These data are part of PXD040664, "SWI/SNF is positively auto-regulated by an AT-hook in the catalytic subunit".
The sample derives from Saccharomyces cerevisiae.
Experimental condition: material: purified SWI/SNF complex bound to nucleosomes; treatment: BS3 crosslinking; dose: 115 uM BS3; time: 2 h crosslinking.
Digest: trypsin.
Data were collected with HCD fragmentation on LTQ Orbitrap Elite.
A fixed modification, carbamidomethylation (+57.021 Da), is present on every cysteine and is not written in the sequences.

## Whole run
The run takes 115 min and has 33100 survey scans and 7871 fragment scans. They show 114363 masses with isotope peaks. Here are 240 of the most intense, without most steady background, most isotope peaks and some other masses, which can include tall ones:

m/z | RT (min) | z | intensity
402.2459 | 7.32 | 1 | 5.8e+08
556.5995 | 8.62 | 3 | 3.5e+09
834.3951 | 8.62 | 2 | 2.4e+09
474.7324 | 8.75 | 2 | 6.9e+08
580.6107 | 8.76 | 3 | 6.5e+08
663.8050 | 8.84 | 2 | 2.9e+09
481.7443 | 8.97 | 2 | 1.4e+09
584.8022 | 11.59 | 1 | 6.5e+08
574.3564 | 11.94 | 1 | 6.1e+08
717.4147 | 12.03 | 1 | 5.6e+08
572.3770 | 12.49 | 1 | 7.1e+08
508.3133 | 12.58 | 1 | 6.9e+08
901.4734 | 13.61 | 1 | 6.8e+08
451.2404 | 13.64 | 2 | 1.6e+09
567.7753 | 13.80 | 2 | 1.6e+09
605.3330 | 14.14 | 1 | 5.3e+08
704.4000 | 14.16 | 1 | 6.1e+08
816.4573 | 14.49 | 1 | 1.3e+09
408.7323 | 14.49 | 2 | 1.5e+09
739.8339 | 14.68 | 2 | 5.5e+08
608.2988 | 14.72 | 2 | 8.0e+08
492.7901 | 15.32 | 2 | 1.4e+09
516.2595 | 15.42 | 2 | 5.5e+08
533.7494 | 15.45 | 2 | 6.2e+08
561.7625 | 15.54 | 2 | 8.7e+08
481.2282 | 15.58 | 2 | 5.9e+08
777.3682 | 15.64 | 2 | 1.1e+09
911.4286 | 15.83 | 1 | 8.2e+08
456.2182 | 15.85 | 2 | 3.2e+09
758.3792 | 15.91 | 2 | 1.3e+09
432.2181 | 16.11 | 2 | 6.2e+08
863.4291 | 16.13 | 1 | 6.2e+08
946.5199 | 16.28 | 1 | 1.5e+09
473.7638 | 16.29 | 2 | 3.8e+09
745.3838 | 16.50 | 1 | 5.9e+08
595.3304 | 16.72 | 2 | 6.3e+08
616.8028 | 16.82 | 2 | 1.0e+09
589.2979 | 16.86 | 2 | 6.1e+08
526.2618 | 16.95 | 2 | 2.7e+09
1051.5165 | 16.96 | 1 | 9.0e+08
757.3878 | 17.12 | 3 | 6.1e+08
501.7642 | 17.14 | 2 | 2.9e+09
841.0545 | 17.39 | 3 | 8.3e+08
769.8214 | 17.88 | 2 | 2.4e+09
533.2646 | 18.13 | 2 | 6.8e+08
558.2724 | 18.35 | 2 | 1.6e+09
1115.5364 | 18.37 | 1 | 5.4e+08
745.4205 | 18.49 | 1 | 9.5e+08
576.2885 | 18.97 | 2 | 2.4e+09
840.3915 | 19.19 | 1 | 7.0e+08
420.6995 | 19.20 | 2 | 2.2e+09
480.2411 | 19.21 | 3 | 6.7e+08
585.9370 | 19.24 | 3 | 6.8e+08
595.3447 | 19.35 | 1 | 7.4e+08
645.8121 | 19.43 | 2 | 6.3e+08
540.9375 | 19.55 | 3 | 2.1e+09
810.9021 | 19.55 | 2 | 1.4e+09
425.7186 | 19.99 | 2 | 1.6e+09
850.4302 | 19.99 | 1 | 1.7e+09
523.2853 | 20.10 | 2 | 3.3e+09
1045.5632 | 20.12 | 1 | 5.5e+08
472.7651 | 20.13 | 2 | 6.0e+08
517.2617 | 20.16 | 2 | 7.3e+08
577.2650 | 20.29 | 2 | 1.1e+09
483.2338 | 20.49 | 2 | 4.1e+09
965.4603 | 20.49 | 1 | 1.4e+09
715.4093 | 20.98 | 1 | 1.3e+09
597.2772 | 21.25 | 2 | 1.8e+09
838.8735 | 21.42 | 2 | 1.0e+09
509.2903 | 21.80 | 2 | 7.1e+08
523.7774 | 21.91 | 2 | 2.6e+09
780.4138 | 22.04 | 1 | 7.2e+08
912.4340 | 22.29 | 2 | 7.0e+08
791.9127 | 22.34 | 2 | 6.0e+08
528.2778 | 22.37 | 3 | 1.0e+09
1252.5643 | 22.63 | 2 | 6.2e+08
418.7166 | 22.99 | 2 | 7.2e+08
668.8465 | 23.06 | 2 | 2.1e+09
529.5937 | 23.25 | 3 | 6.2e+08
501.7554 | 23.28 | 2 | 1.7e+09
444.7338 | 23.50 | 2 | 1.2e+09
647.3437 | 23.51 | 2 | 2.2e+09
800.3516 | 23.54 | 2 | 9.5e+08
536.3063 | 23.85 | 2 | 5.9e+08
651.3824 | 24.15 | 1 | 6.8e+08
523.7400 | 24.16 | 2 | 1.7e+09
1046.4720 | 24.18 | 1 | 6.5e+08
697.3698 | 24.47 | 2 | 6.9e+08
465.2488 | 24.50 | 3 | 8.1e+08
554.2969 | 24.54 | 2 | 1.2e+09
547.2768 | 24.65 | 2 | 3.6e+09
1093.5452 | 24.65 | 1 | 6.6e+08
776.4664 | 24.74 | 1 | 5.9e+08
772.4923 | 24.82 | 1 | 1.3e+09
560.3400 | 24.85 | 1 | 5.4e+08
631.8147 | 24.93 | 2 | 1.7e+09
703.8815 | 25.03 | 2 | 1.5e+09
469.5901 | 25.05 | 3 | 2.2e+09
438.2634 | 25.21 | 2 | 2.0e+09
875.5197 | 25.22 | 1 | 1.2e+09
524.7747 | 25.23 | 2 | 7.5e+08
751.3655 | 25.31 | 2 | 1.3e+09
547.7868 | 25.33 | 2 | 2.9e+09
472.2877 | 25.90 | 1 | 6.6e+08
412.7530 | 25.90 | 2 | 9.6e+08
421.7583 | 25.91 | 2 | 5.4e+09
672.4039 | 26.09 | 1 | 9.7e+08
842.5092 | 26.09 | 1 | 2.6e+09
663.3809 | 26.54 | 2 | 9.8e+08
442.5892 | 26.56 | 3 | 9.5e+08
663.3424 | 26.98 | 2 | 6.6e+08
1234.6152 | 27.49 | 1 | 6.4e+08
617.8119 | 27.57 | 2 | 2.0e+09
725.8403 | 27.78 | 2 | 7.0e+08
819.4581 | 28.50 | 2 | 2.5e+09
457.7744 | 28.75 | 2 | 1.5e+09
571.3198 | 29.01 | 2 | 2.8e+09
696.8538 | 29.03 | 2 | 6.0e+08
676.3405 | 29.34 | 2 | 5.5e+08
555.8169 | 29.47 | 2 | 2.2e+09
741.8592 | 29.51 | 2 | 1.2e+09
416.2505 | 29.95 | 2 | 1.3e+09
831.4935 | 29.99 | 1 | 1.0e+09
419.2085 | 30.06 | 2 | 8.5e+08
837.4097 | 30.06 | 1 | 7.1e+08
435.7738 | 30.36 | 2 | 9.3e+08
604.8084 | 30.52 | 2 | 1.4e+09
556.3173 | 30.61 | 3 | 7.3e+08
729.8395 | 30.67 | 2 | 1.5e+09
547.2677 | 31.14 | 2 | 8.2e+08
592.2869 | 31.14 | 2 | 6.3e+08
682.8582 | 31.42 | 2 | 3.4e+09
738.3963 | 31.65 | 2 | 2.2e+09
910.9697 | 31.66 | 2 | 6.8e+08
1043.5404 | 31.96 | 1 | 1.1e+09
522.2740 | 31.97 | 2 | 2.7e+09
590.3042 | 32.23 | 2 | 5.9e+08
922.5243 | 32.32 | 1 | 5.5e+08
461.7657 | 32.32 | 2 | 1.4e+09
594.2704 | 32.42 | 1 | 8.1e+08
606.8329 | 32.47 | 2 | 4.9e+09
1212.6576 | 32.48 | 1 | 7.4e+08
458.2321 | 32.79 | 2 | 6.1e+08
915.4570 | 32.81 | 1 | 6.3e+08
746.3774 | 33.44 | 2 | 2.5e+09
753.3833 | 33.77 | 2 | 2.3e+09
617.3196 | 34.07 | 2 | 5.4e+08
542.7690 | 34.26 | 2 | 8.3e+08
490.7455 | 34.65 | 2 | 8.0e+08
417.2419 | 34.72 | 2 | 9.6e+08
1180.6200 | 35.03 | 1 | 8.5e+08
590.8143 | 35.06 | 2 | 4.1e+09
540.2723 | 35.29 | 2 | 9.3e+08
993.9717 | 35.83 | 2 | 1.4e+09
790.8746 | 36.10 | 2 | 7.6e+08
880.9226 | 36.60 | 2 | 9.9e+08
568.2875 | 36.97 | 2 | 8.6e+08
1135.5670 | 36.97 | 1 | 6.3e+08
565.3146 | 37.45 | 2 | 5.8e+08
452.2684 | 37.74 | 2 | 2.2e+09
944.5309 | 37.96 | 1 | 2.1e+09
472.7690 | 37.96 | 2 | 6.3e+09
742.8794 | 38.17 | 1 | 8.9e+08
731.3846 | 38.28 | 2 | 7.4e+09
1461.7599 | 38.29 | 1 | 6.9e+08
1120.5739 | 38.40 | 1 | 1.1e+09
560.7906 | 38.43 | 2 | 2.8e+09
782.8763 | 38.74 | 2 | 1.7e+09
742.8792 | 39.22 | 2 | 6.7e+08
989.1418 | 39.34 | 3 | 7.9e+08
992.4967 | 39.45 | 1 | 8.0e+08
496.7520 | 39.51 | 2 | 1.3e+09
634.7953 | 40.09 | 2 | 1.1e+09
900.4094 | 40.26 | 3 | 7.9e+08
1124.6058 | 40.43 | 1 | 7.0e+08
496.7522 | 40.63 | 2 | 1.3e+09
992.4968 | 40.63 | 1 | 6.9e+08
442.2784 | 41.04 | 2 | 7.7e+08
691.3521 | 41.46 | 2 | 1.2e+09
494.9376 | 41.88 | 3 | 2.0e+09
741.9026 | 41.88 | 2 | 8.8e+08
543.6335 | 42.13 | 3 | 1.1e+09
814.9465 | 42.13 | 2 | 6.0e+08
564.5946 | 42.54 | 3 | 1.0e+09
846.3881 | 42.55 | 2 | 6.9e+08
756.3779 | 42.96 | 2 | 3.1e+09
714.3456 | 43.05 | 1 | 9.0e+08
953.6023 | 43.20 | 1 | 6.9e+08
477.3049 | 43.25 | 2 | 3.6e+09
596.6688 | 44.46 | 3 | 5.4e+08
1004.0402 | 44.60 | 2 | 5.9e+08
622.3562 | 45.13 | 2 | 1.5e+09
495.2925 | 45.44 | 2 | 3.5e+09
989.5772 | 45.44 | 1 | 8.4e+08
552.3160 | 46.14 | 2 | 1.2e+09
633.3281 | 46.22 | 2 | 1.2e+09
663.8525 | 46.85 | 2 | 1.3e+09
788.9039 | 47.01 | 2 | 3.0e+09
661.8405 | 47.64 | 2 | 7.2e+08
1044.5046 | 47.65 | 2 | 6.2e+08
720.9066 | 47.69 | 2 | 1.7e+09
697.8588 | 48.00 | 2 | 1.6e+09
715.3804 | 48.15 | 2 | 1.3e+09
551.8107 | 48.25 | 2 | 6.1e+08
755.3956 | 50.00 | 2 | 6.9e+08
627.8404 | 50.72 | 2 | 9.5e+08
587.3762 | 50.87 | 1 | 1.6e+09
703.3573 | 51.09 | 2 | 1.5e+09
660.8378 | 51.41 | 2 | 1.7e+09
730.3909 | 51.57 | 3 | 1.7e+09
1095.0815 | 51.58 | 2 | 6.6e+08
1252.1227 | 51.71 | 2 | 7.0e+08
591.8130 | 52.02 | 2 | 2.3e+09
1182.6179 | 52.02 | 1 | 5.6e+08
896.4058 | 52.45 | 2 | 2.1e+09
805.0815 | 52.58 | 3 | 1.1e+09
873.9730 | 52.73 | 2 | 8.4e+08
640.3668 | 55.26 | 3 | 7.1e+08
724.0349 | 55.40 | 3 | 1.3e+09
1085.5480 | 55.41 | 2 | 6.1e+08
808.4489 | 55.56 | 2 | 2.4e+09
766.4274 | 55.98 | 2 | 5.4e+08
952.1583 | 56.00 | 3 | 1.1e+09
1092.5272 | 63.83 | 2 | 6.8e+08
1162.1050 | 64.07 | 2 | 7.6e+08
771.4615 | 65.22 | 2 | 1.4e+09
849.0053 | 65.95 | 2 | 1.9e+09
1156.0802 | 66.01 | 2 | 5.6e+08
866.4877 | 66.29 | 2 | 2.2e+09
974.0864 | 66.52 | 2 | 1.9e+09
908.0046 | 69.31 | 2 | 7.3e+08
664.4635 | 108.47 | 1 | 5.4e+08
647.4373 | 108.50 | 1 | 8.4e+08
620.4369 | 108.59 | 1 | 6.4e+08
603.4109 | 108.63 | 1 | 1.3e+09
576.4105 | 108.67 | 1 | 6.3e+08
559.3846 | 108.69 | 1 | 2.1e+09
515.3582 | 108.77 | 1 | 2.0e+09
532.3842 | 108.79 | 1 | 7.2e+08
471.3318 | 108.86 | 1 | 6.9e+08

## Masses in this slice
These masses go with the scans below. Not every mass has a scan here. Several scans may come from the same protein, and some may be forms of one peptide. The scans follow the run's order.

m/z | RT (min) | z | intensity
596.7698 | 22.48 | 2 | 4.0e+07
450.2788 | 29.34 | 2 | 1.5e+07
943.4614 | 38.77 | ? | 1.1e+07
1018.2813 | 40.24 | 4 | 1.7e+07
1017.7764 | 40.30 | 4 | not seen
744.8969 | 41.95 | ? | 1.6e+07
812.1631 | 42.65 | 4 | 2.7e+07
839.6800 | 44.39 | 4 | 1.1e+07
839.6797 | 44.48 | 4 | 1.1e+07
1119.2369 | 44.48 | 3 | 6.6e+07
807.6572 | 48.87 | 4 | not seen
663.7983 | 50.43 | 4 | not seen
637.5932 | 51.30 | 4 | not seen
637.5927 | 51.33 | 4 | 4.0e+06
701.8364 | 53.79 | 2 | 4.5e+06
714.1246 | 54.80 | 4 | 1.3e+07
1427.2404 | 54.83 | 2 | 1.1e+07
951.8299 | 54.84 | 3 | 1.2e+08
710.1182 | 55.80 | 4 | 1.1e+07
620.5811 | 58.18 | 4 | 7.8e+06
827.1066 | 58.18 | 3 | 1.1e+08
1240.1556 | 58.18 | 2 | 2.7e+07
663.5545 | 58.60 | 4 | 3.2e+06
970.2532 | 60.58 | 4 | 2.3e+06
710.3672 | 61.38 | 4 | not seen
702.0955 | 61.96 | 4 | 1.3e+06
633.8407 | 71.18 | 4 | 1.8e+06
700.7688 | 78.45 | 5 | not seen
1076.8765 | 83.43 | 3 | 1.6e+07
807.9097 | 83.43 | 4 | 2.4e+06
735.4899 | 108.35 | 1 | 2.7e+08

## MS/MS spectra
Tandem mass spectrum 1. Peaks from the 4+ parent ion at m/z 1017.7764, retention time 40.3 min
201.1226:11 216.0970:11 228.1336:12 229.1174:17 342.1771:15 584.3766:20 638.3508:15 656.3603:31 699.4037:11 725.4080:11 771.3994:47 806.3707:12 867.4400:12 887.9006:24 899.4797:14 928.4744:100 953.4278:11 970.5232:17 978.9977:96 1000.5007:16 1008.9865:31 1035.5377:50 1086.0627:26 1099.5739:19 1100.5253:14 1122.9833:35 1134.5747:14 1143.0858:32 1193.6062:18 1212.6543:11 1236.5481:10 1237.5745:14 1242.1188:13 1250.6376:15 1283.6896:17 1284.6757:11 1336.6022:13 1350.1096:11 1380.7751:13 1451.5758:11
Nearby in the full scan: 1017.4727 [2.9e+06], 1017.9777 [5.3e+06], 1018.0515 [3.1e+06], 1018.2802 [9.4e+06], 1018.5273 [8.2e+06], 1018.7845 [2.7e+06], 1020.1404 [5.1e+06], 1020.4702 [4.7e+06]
Best match: EVITNVKPPSTTLSTNTNTITPDSSSVAIEAKPQSPQSK (90%)
Labelled peaks:
201.1226  a2
216.0970  TN internal
229.1174  b2
638.3508  b6-H2O
656.3603  b6
725.4080  b14-H2O++
771.3994  y7
928.4744  y18++
970.5232  y9
978.9977  y19++
1035.5377  y20++
1086.0627  y21++
1099.5739  y10
1134.5747  y22-NH3++
1143.0858  y22++
1193.6062  y23++
1212.6543  y11
1242.1188  y24-NH3++
1250.6376  y24++
1283.6896  y12
1380.7751  b13

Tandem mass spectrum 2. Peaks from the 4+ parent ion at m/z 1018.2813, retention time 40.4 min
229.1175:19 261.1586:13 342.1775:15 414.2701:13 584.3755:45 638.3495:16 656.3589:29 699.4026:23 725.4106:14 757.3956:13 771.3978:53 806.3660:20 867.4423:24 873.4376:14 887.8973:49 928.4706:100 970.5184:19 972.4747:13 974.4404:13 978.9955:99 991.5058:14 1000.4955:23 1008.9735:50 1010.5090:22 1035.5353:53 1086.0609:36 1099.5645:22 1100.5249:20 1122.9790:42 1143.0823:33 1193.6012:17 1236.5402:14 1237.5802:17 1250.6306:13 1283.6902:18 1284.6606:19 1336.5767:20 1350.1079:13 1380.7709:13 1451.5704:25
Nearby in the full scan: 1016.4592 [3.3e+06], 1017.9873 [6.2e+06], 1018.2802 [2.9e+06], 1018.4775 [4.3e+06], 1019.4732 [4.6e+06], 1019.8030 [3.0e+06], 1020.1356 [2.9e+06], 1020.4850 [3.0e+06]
Best match: EVITNVKPPSTTLSTNTNTITPDSSSVAIEAKPQSPQSK with an M+2 precursor (80%) / EVITNVKPPSTTLSTN[Deamidated]TNTITPDSSSVAIEAKPQSPQSK with an M+1 precursor (10%)
The 1 Da shift has two readings: isotope or deamidation.
Labelled peaks under the best match:
229.1175  b2
638.3495  b6-H2O
656.3589  b6
771.3978  y7
928.4706  y18++
978.9955  y19++
991.5058  b19-NH3++
1035.5353  y20++
1086.0609  y21++
1099.5645  y10
1143.0823  y22++
1193.6012  y23++
1250.6306  y24++
1283.6902  y12
1380.7709  b13

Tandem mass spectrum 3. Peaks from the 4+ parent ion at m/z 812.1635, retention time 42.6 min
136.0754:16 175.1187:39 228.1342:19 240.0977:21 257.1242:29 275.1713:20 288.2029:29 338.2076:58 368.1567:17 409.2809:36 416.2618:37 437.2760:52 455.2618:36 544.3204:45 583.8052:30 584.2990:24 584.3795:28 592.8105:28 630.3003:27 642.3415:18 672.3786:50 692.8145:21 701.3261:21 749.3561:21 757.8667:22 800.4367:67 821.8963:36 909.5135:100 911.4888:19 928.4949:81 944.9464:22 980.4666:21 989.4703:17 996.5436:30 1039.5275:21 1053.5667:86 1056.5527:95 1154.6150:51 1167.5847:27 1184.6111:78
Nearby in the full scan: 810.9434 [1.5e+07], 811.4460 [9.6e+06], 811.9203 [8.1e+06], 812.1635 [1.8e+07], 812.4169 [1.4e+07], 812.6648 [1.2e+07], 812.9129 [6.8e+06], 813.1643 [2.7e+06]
Best match: QQEQLKQM[Oxidation]DQQLQYTALTGSPNNPLVQK with an M+1 precursor (90%)
Labelled peaks:
136.0754  immonium Y
228.1342  VQ internal
240.0977  b2-NH3
257.1242  b2
275.1713  y2
368.1567  b3-H2O
455.2618  y8++
584.3795  y5
692.8145  b11-NH3++
701.3261  b11++
749.3561  b12-NH3++
757.8667  b12++
821.8963  b13++
909.5135  y8
944.9464  b15-H2O++
980.4666  b16-H2O++
989.4703  b16++
996.5436  y9
1039.5275  y27+++
1053.5667  y10
1154.6150  y11

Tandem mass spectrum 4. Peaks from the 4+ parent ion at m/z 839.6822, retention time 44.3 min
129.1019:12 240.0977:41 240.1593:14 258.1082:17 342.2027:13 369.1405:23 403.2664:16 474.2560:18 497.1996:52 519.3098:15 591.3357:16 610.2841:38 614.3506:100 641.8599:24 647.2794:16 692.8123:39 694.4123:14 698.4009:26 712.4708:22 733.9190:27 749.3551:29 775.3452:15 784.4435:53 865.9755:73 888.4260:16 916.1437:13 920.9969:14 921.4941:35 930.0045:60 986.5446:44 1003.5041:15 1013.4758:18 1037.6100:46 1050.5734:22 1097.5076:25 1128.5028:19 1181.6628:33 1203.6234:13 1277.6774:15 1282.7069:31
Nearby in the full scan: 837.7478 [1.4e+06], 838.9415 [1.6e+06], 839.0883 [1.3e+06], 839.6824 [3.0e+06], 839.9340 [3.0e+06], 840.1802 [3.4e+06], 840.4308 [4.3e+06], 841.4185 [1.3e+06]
Best match: [Gln->pyro-Glu]-QQEQLKQM[Oxidation]DQQLQYTALTGSPNNPLVQKK (99%)
Labelled peaks:
129.1019  y1-H2O
240.0977  b2
258.1082  QE internal
369.1405  b3
403.2664  y3
497.1996  b4
519.3098  y9++
591.3357  y11++
610.2841  b5
641.8599  y12++
692.8123  b11++
698.4009  y13++
712.4708  y6
733.9190  y14++
749.3551  b12++
784.4435  y15++
865.9755  y16++
916.1437  y24+++
920.9969  y17-H2O++
921.4941  y17-NH3++
930.0045  y17++
986.5446  y18++
1013.4758  b8
1037.6100  y9
1050.5734  y19++
1128.5028  b9
1181.6628  y11
1282.7069  y12

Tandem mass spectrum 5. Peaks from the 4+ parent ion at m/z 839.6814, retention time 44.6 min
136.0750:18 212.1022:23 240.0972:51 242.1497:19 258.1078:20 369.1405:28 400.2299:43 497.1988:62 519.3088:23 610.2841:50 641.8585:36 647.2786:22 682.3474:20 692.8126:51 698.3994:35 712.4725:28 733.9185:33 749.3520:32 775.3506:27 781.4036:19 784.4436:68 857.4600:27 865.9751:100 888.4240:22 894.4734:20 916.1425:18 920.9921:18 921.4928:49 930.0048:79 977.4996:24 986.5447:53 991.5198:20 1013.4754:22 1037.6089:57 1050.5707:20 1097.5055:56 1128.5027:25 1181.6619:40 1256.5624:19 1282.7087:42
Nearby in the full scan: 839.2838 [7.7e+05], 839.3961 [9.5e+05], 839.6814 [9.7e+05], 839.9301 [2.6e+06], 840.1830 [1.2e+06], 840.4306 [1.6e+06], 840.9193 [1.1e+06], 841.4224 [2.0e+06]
Same precursor as scan 4 and at about the same time. The peaks in common include that scan's y13++, y14++, y15++, y16++, y17++, y18++, y19++ and y24+++.
Best match: [Gln->pyro-Glu]-QQEQLKQM[Oxidation]DQQLQYTALTGSPNNPLVQKK (99%)
Labelled peaks:
136.0750  immonium Y
212.1022  a2
240.0972  b2
242.1497  QL internal
258.1078  QE internal
369.1405  b3
497.1988  b4
519.3088  y9++
610.2841  b5
641.8585  y12++
692.8126  b11++
698.3994  y13++
712.4725  y6
733.9185  y14++
749.3520  b12++
784.4436  y15++
857.4600  y16-NH3++
865.9751  y16++
916.1425  y24+++
920.9921  y17-H2O++
921.4928  y17-NH3++
930.0048  y17++
986.5447  y18++
1013.4754  b8
1037.6089  y9
1050.5707  y19++
1128.5027  b9
1181.6619  y11
1256.5624  b10
1282.7087  y12

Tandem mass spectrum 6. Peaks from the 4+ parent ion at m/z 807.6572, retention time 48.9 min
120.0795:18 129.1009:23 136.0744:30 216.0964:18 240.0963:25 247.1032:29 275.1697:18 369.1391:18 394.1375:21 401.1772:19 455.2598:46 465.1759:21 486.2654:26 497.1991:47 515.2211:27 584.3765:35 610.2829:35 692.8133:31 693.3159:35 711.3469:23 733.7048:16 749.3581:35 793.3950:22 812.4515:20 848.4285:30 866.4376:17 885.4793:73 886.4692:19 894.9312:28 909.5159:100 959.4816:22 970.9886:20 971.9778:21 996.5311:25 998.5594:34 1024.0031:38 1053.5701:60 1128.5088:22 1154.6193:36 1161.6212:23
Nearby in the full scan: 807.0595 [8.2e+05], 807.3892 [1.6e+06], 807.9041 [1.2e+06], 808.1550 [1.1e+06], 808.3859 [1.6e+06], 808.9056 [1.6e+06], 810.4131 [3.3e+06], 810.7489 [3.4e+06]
Against scan 5, this peptide measures about 128.10 Da lighter. Recurring here: that scan's b2, b3, b4, b5, b9, b11++ and b12++. Moved by the same mass, divided by the ion's charge: that scan's y6 to 584.3765 (y5 here), y9 to 909.5159 (y8 here), y9++ to 455.2598 (y8++ here), y11 to 1053.5701 (y10 here), y12 to 1154.6193 (y11 here).
Best match: [Gln->pyro-Glu]-QQEQLKQM[Oxidation]DQQLQYTALTGSPNNPLVQK (99%)
Labelled peaks:
129.1009  y1-H2O
136.0744  immonium Y
240.0963  b2
275.1697  y2
369.1391  b3
455.2598  y8++
497.1991  b4
584.3765  y5
610.2829  b5
692.8133  b11++
693.3159  b11++ 13C
749.3581  b12++
812.4515  y7
848.4285  b7-H2O
866.4376  b7
894.9312  b14++
909.5159  y8
996.5311  y9
1053.5701  y10
1128.5088  b9
1154.6193  y11

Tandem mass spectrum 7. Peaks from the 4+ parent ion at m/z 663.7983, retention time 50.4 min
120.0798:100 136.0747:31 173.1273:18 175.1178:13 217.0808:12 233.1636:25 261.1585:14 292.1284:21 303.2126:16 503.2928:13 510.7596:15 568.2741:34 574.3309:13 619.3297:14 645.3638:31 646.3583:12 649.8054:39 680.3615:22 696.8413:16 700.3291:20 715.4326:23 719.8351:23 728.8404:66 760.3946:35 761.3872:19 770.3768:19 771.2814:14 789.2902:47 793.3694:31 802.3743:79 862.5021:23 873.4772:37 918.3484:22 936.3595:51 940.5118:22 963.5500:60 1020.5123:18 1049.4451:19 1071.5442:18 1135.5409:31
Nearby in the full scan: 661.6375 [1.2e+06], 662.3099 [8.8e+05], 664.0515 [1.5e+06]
Best match: TDEGGEAEFIFGTYN[Deamidated]M[Oxidation]IDAAAEKR (99%)
Labelled peaks:
120.0798  immonium F
136.0747  immonium Y
175.1178  y1
217.0808  b2
233.1636  FI-CO internal
261.1585  FI internal
303.2126  y2
503.2928  y4
510.7596  y9++
568.2741  y10++
574.3309  y5
645.3638  y6
649.8054  y11++
696.8413  y13-CH4SO++
700.3291  y12++
719.8351  y13-H2O++
728.8404  y13++
760.3946  y7
770.3768  y14-CH4SO++
771.2814  b8-H2O
789.2902  b8
793.3694  y14-H2O++
802.3743  y14++
873.4772  y8
918.3484  b9-H2O
936.3595  b9
1020.5123  y9
1049.4451  b10
1071.5442  y10-CH4SO
1135.5409  y10

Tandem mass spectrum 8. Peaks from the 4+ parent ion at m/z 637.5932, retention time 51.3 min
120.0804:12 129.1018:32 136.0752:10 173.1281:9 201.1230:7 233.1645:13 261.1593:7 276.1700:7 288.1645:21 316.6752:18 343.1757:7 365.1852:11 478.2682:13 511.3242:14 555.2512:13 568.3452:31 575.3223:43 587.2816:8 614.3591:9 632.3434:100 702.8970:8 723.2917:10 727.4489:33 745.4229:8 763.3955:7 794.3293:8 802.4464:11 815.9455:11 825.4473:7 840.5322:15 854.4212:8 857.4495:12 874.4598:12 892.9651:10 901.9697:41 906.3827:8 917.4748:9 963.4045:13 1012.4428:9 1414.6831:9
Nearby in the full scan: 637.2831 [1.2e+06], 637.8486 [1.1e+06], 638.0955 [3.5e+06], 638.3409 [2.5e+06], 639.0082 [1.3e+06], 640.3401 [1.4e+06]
Best match: LFKPQLISDKFSPEDGLGPLM[Oxidation]AK (99%)
Labelled peaks:
120.0804  immonium F
129.1018  y1-H2O
201.1230  y2-NH3
233.1645  a2
261.1593  b2
276.1700  FK internal
288.1645  y5++
316.6752  y6++
365.1852  y3
478.2682  y4
511.3242  y5-CH4SO
568.3452  y6-CH4SO
575.3223  y5
614.3591  b5
632.3434  y6
702.8970  b12++
727.4489  b6
745.4229  y7
802.4464  y8
815.9455  b14++
840.5322  b7
854.4212  y16++
892.9651  b16-H2O++
901.9697  b16++
917.4748  y9

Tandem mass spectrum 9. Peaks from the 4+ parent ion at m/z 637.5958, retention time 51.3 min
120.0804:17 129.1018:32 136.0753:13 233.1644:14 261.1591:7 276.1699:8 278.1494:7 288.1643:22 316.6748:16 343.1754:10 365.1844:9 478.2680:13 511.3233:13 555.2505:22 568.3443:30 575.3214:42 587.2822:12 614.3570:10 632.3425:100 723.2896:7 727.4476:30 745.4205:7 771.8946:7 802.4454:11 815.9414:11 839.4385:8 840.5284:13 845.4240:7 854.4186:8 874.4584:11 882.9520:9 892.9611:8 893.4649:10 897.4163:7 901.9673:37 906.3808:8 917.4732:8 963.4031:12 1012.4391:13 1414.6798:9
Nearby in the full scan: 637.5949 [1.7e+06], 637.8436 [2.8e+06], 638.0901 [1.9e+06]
The same precursor as scan 8 and at about the same time. The peaks in common include scan 8's y5, y5++, y6, y6++, y7, y8, y9 and y16++.
Best match: LFKPQLISDKFSPEDGLGPLM[Oxidation]AK (99%)
Labelled peaks:
120.0804  immonium F
129.1018  y1-H2O
233.1644  a2
261.1591  b2
276.1699  FK internal
288.1643  y5++
316.6748  y6++
365.1844  y3
478.2680  y4
511.3233  y5-CH4SO
568.3443  y6-CH4SO
575.3214  y5
632.3425  y6
727.4476  b6
745.4205  y7
802.4454  y8
815.9414  b14++
840.5284  b7
854.4186  y16++
892.9611  b16-H2O++
893.4649  b16-H2O++ 13C
901.9673  b16++
917.4732  y9

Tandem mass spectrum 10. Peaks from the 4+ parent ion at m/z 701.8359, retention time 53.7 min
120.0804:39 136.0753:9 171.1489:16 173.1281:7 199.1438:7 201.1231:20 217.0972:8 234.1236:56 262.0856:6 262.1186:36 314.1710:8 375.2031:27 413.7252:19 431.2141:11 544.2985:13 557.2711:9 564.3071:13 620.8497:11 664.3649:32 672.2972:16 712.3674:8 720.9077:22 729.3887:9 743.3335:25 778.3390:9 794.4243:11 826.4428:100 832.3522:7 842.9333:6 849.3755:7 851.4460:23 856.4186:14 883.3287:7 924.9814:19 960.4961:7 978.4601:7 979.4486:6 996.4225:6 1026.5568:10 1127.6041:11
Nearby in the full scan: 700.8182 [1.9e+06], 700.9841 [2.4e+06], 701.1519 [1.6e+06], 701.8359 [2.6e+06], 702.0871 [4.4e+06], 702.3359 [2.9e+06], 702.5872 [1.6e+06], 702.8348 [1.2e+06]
Best match: not identified

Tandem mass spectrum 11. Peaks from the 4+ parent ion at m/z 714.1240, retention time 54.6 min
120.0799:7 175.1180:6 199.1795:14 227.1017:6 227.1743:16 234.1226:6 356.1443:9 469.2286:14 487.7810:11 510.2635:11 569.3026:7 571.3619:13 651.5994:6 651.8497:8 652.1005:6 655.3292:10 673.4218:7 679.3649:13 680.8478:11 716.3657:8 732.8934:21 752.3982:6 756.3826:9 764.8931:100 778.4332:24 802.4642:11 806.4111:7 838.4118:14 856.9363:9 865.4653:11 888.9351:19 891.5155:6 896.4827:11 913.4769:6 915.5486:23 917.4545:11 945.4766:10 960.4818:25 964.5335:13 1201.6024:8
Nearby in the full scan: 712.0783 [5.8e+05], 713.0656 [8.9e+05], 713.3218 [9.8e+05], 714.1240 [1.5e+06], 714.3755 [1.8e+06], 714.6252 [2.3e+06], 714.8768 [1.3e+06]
Best match: VSPEELPLVITM[Oxidation]PATNGKPDM[Oxidation]AILER (90%)
Labelled peaks:
175.1180  y1
199.1795  IL-CO internal
227.1017  PE internal
227.1743  IL internal
356.1443  PEE internal
469.2286  PEEL internal
510.2635  y14+++
569.3026  PATNGK internal
655.3292  b6
679.3649  PEELPL internal
680.8478  y12++
716.3657  y13++
732.8934  y14-CH4SO++
756.3826  y14-NH3++
764.8931  y14++
806.4111  y15-CH4SO++
838.4118  y15++
856.9363  y16-CH4SO++
865.4653  b8
888.9351  y16++
896.4827  y8-CH4SO
913.4769  y17-CH4SO++
945.4766  y17++
960.4818  y8
964.5335  b9

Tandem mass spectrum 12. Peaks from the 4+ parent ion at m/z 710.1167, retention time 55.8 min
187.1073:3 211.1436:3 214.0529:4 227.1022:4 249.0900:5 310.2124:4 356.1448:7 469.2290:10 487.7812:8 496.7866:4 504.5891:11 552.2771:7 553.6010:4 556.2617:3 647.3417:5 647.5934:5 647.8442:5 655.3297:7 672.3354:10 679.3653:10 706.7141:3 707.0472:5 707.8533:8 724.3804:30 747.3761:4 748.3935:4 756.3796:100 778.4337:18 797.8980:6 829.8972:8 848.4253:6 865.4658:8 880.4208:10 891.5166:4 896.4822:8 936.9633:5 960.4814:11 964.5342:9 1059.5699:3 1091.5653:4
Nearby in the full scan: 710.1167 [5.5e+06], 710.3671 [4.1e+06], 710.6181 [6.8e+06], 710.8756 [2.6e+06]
Compared with scan 11, this peptide measures about 16.03 Da lighter. Recurring here: that scan's b6, b8, b9 and y8.
Best match: VSPEELPLVITMPATNGKPDM[Oxidation]AILER (60%)
Labelled peaks:
187.1073  b2
211.1436  LP internal
227.1022  PE internal
310.2124  PLV internal
356.1448  PEE internal
469.2290  PEEL internal
655.3297  b6
672.3354  y12-NH3++
679.3653  PEELPL internal
707.8533  y13-NH3++
756.3796  y14-NH3++
865.4658  b8
896.4822  y8-CH4SO
960.4814  y8
964.5342  b9

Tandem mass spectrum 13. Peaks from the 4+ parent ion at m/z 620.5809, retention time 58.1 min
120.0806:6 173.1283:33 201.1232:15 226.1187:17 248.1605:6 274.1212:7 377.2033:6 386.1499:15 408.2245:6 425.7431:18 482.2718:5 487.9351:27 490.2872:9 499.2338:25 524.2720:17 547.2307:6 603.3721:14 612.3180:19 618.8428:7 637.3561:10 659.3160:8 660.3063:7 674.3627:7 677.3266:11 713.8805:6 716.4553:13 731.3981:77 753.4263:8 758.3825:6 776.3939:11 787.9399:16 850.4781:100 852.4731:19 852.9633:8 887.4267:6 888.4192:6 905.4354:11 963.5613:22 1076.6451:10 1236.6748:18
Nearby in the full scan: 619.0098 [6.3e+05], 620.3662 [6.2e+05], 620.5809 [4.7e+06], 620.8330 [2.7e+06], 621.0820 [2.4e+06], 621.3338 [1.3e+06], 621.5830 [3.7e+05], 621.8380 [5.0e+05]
Best match: TVAGFSNVELPQCIIPSSYIKR (90%)
Labelled peaks:
120.0806  immonium F
173.1283  a2
201.1232  b2
226.1187  PQ internal
274.1212  CI internal
386.1499  PQC internal
425.7431  y7++
487.9351  y12+++
499.2338  LPQC internal
612.3180  PQCII internal
618.8428  y10++
659.3160  b7-H2O
674.3627  y11-NH3++
677.3266  b7
731.3981  y12++
753.4263  y6
758.3825  b8-H2O
776.3939  b8
787.9399  y13++
850.4781  y7
887.4267  b9-H2O
905.4354  b9
963.5613  y8
1076.6451  y9
1236.6748  y10

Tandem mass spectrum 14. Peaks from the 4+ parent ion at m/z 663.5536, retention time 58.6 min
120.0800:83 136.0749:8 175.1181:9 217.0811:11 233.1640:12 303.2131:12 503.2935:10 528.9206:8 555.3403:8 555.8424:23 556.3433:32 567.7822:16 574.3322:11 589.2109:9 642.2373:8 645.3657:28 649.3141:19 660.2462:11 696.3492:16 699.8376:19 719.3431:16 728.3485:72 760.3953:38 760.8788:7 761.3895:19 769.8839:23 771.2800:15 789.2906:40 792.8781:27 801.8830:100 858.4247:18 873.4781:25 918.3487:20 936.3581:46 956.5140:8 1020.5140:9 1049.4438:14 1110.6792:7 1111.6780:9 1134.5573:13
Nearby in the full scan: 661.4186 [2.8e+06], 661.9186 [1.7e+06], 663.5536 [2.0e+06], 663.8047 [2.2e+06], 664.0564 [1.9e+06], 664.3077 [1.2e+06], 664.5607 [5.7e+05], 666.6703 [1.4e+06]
Relative to scan 7, this peptide measures about 0.98 Da lighter. Shared peaks include that scan's y1, y2, y4, y5, y6, y7, y8 and y9. Moved by the same mass, divided by the ion's charge: scan 7's y10 to 1134.5573, y10++ to 567.7822, y11++ to 649.3141, y12++ to 699.8376, y13++ to 728.3485.
Best match: TDEGGEAEFIFGTYNM[Oxidation]IDAAAEKR (99%)
Labelled peaks:
120.0800  immonium F
136.0749  immonium Y
175.1181  y1
217.0811  b2
303.2131  y2
503.2935  y4
567.7822  y10++
574.3322  y5
589.2109  b6
642.2373  b7-H2O
645.3657  y6
649.3141  y11++
660.2462  b7
696.3492  y13-CH4SO++
699.8376  y12++
719.3431  y13-H2O++
728.3485  y13++
760.3953  y7
769.8839  y14-CH4SO++
771.2800  b8-H2O
789.2906  b8
792.8781  y14-H2O++
801.8830  y14++
858.4247  y15++
873.4781  y8
918.3487  b9-H2O
936.3581  b9
956.5140  y9-CH4SO
1020.5140  y9
1049.4438  b10
1134.5573  y10

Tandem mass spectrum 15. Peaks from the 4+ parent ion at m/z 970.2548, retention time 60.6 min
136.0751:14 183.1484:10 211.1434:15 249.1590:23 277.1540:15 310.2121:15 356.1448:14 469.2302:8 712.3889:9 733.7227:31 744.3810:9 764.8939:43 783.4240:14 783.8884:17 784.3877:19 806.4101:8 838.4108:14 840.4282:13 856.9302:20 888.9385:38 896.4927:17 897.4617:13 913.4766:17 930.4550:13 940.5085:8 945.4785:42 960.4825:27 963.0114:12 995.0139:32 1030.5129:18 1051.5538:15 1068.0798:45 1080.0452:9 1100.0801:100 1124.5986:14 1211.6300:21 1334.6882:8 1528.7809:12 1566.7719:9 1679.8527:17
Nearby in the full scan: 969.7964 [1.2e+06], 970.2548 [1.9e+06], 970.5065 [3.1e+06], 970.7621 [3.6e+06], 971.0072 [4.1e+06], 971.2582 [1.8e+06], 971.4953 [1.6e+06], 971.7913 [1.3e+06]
Against scan 11, this peptide measures about 1024.52 Da heavier. The peaks in common include scan 11's y8, y14++, y15++, y16++ and y17++. Moved by the same mass: that scan's b6 to 1679.8527 (b14 here).
Best match: YLYDTQLKVSPEELPLVITM[Oxidation]PATNGKPDM[Oxidation]AILER (90%)
Labelled peaks:
136.0751  immonium Y
183.1484  LP-CO internal
211.1434  LP internal
249.1590  a2
277.1540  b2
310.2121  PLV internal
356.1448  PEE internal
469.2302  PEEL internal
733.7227  y20+++
764.8939  y14++
783.8884  b13++
784.3877  b13++ 13C
806.4101  y15-CH4SO++
838.4108  y15++
840.4282  b14++
856.9302  y16-CH4SO++
888.9385  y16++
913.4766  y17-CH4SO++
945.4785  y17++
960.4825  y8
1068.0798  y20-CH4SO++
1100.0801  y20++
1124.5986  b9
1211.6300  b10
1528.7809  y14
1566.7719  b13
1679.8527  b14

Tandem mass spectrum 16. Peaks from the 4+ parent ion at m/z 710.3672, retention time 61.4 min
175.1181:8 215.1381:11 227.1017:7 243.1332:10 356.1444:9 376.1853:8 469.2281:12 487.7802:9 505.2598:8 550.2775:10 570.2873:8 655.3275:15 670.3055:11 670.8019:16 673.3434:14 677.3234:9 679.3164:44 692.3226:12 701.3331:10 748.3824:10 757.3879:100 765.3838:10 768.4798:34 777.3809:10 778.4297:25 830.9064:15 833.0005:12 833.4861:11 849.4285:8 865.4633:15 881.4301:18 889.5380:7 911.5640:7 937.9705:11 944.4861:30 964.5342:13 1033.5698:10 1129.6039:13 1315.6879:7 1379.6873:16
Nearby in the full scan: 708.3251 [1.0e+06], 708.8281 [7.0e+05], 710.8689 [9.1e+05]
Relative to scan 11, the neutral mass is about 15.03 Da lighter. The peaks in common include that scan's b6, b8, b9 and y1. Moved by the same mass, divided by the ion's charge: scan 11's y12++ to 673.3434, y14++ to 757.3879, y14+++ to 505.2598, y15++ to 830.9064, y16++ to 881.4301.
Best match: VSPEELPLVITM[Oxidation]PATN[Deamidated]GKPDMAILER (85%)
Labelled peaks:
175.1181  y1
215.1381  IT internal
227.1017  PE internal
243.1332  EL internal
356.1444  PEE internal
469.2281  PEEL internal
505.2598  y14+++
570.2873  PATN[Deamidated]GK internal
655.3275  b6
673.3434  y12++
748.3824  y14-H2O++
757.3879  y14++
830.9064  y15++
849.4285  y16-CH4SO++
865.4633  b8
881.4301  y16++
937.9705  y17++
944.4861  y8
964.5342  b9
1129.6039  y10

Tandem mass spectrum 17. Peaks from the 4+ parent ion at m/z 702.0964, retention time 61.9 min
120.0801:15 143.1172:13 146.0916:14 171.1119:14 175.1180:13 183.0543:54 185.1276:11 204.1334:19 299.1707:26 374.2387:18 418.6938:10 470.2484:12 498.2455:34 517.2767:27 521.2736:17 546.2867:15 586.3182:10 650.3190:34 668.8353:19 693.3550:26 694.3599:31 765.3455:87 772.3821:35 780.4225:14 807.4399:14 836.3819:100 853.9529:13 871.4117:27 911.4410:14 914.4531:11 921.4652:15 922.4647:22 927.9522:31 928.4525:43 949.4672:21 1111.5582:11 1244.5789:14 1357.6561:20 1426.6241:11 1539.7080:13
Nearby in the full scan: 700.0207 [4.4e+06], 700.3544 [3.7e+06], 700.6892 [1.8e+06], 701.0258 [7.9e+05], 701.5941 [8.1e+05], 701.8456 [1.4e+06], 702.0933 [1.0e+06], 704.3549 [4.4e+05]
Best match: no confident match

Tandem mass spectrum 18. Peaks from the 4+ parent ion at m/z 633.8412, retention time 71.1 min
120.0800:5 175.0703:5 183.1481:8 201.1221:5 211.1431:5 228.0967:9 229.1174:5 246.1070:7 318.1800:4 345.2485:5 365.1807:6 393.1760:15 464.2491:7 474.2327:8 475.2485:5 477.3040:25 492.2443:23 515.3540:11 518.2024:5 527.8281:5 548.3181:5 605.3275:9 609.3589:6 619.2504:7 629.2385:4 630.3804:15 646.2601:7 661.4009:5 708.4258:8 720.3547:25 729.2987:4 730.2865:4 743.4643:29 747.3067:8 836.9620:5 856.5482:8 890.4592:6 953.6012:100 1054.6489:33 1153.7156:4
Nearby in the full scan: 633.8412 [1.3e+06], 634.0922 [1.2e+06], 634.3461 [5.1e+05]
Best match: SSAFVIDIGASGCNVTPIIDGIVVK (99%)
Labelled peaks:
120.0800  immonium F
175.0703  b2
183.1481  PI-CO internal
201.1221  VT internal
211.1431  PI internal
228.0967  b3-H2O
229.1174  ID internal
246.1070  b3
318.1800  AFV internal
345.2485  y3
365.1807  a4
393.1760  b4
464.2491  a5
474.2327  b5-H2O
477.3040  y9++
492.2443  b5
515.3540  y5
527.8281  y10++
605.3275  b6
609.3589  PIIDGI internal
630.3804  y6
720.3547  b7
743.4643  y7
856.5482  y8
890.4592  b9
953.6012  y9
1054.6489  y10
1153.7156  y11

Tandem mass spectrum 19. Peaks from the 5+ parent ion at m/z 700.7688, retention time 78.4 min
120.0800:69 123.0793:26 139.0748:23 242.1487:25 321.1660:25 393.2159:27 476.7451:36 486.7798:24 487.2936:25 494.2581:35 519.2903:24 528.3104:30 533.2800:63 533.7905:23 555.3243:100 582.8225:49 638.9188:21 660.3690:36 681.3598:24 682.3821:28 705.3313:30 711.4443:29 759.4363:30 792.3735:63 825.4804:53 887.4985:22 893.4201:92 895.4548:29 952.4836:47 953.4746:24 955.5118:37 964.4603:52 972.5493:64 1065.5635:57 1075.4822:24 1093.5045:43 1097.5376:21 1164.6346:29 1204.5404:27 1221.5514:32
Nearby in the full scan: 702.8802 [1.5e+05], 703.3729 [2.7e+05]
Best match: IRGIDPQDGLVLSVAGQTETLIQEATSEDNLSK with an M+2 precursor (85%)
Labelled peaks:
242.1487  IQ internal
476.7451  b9++
533.2800  b10++
555.3243  b5
582.8225  b11++
705.3313  y6
792.3735  y7
893.4201  y8
895.4548  b8
952.4836  b9
964.4603  y9
1065.5635  b10
1075.4822  y10-H2O
1093.5045  y10
1164.6346  b11
1204.5404  y11-NH3
1221.5514  y11

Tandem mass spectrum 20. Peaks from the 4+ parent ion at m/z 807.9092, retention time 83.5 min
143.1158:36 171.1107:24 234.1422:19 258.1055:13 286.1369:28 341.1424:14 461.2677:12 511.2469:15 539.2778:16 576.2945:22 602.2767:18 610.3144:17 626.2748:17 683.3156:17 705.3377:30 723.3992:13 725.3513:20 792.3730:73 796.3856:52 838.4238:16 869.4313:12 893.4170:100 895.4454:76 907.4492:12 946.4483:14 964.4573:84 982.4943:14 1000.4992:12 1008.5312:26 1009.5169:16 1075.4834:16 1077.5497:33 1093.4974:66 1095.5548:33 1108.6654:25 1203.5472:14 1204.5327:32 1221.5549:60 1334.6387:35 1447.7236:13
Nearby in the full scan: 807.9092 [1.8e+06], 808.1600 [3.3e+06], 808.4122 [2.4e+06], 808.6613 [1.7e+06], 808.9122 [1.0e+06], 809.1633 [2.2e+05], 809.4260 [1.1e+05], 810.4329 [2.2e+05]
Best match: GIDPQDGLVLSVAGQTETLIQEATSEDNLSK (99%)
Labelled peaks:
143.1158  a2
171.1107  b2
234.1422  y2
258.1055  QE internal
286.1369  b3
341.1424  DPQ internal
461.2677  y4
511.2469  b5
576.2945  y5
602.2767  y11-H2O++
610.3144  PQDGLV internal
626.2748  b6
705.3377  y6
792.3730  y7
796.3856  b8
893.4170  y8
895.4454  b9
946.4483  y9-H2O
964.4573  y9
1008.5312  b10
1075.4834  y10-H2O
1077.5497  b11-H2O
1093.4974  y10
1095.5548  b11
1203.5472  y11-H2O
1204.5327  y11-NH3
1221.5549  y11
1334.6387  y12
1447.7236  y13

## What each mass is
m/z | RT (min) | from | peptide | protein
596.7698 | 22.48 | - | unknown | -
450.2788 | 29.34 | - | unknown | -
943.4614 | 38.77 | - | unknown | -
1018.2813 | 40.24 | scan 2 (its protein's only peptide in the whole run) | EVITNVKPPSTTLSTNTNTITPDSSSVAIEAKPQSPQSK with an M+2 precursor (uncertain) | LCD1 (rests on one peptide)
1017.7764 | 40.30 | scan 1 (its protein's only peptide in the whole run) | EVITNVKPPSTTLSTNTNTITPDSSSVAIEAKPQSPQSK | LCD1 (rests on one peptide)
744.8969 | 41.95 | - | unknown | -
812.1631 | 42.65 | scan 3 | QQEQLKQM[Oxidation]DQQLQYTALTGSPNNPLVQK with an M+1 precursor | ARP7
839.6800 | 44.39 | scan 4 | [Gln->pyro-Glu]-QQEQLKQM[Oxidation]DQQLQYTALTGSPNNPLVQKK | ARP7
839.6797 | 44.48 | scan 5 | [Gln->pyro-Glu]-QQEQLKQM[Oxidation]DQQLQYTALTGSPNNPLVQKK | ARP7
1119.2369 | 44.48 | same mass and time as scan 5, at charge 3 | [Gln->pyro-Glu]-QQEQLKQM[Oxidation]DQQLQYTALTGSPNNPLVQKK | ARP7
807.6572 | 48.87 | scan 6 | [Gln->pyro-Glu]-QQEQLKQM[Oxidation]DQQLQYTALTGSPNNPLVQK | ARP7
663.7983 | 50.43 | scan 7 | TDEGGEAEFIFGTYN[Deamidated]M[Oxidation]IDAAAEKR | ARP7
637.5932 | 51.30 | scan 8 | LFKPQLISDKFSPEDGLGPLM[Oxidation]AK | ARP7
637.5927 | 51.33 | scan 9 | LFKPQLISDKFSPEDGLGPLM[Oxidation]AK | ARP7
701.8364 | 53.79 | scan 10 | unknown | -
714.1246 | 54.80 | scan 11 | VSPEELPLVITM[Oxidation]PATNGKPDM[Oxidation]AILER | ARP7
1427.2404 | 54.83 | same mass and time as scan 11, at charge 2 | VSPEELPLVITM[Oxidation]PATNGKPDM[Oxidation]AILER | ARP7
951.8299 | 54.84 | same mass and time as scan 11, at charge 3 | VSPEELPLVITM[Oxidation]PATNGKPDM[Oxidation]AILER | ARP7
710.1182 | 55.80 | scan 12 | VSPEELPLVITMPATNGKPDM[Oxidation]AILER (uncertain) | ARP7, if the peptide is right
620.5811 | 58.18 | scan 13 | TVAGFSNVELPQCIIPSSYIKR | ARP7
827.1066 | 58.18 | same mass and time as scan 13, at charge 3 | TVAGFSNVELPQCIIPSSYIKR | ARP7
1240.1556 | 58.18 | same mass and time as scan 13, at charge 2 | TVAGFSNVELPQCIIPSSYIKR | ARP7
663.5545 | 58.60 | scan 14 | TDEGGEAEFIFGTYNM[Oxidation]IDAAAEKR | ARP7
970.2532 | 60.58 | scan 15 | YLYDTQLKVSPEELPLVITM[Oxidation]PATNGKPDM[Oxidation]AILER | ARP7
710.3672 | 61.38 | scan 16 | VSPEELPLVITM[Oxidation]PATN[Deamidated]GKPDMAILER | ARP7
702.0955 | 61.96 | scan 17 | unknown | -
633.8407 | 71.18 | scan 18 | SSAFVIDIGASGCNVTPIIDGIVVK | ARP7
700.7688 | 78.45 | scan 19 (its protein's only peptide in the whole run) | IRGIDPQDGLVLSVAGQTETLIQEATSEDNLSK with an M+2 precursor | MEC1 (rests on one peptide)
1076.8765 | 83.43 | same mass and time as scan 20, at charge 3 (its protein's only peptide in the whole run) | GIDPQDGLVLSVAGQTETLIQEATSEDNLSK | MEC1 (rests on one peptide)
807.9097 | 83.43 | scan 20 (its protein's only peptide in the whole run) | GIDPQDGLVLSVAGQTETLIQEATSEDNLSK | MEC1 (rests on one peptide)
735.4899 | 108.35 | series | probably an ethoxylated polymer, one of a series 44.026 Da apart in neutral mass | -

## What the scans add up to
- Scans 3, 4, 5, 6, 7, 8, 9, 11, 13, 14, 15, 16 and 18: 8 peptides of Actin-related protein 7 (ARP7, Q12406). These scans cover residues 17-62, 89-122, 152-176, 260-288 and 313-335 of its 477 residues. Scan 12 may belong here too.
- Scans 19 and 20: 2 peptides of Serine/threonine-protein kinase MEC1 (MEC1, P38111). These scans cover residues 2327-2359 of its 2368 residues.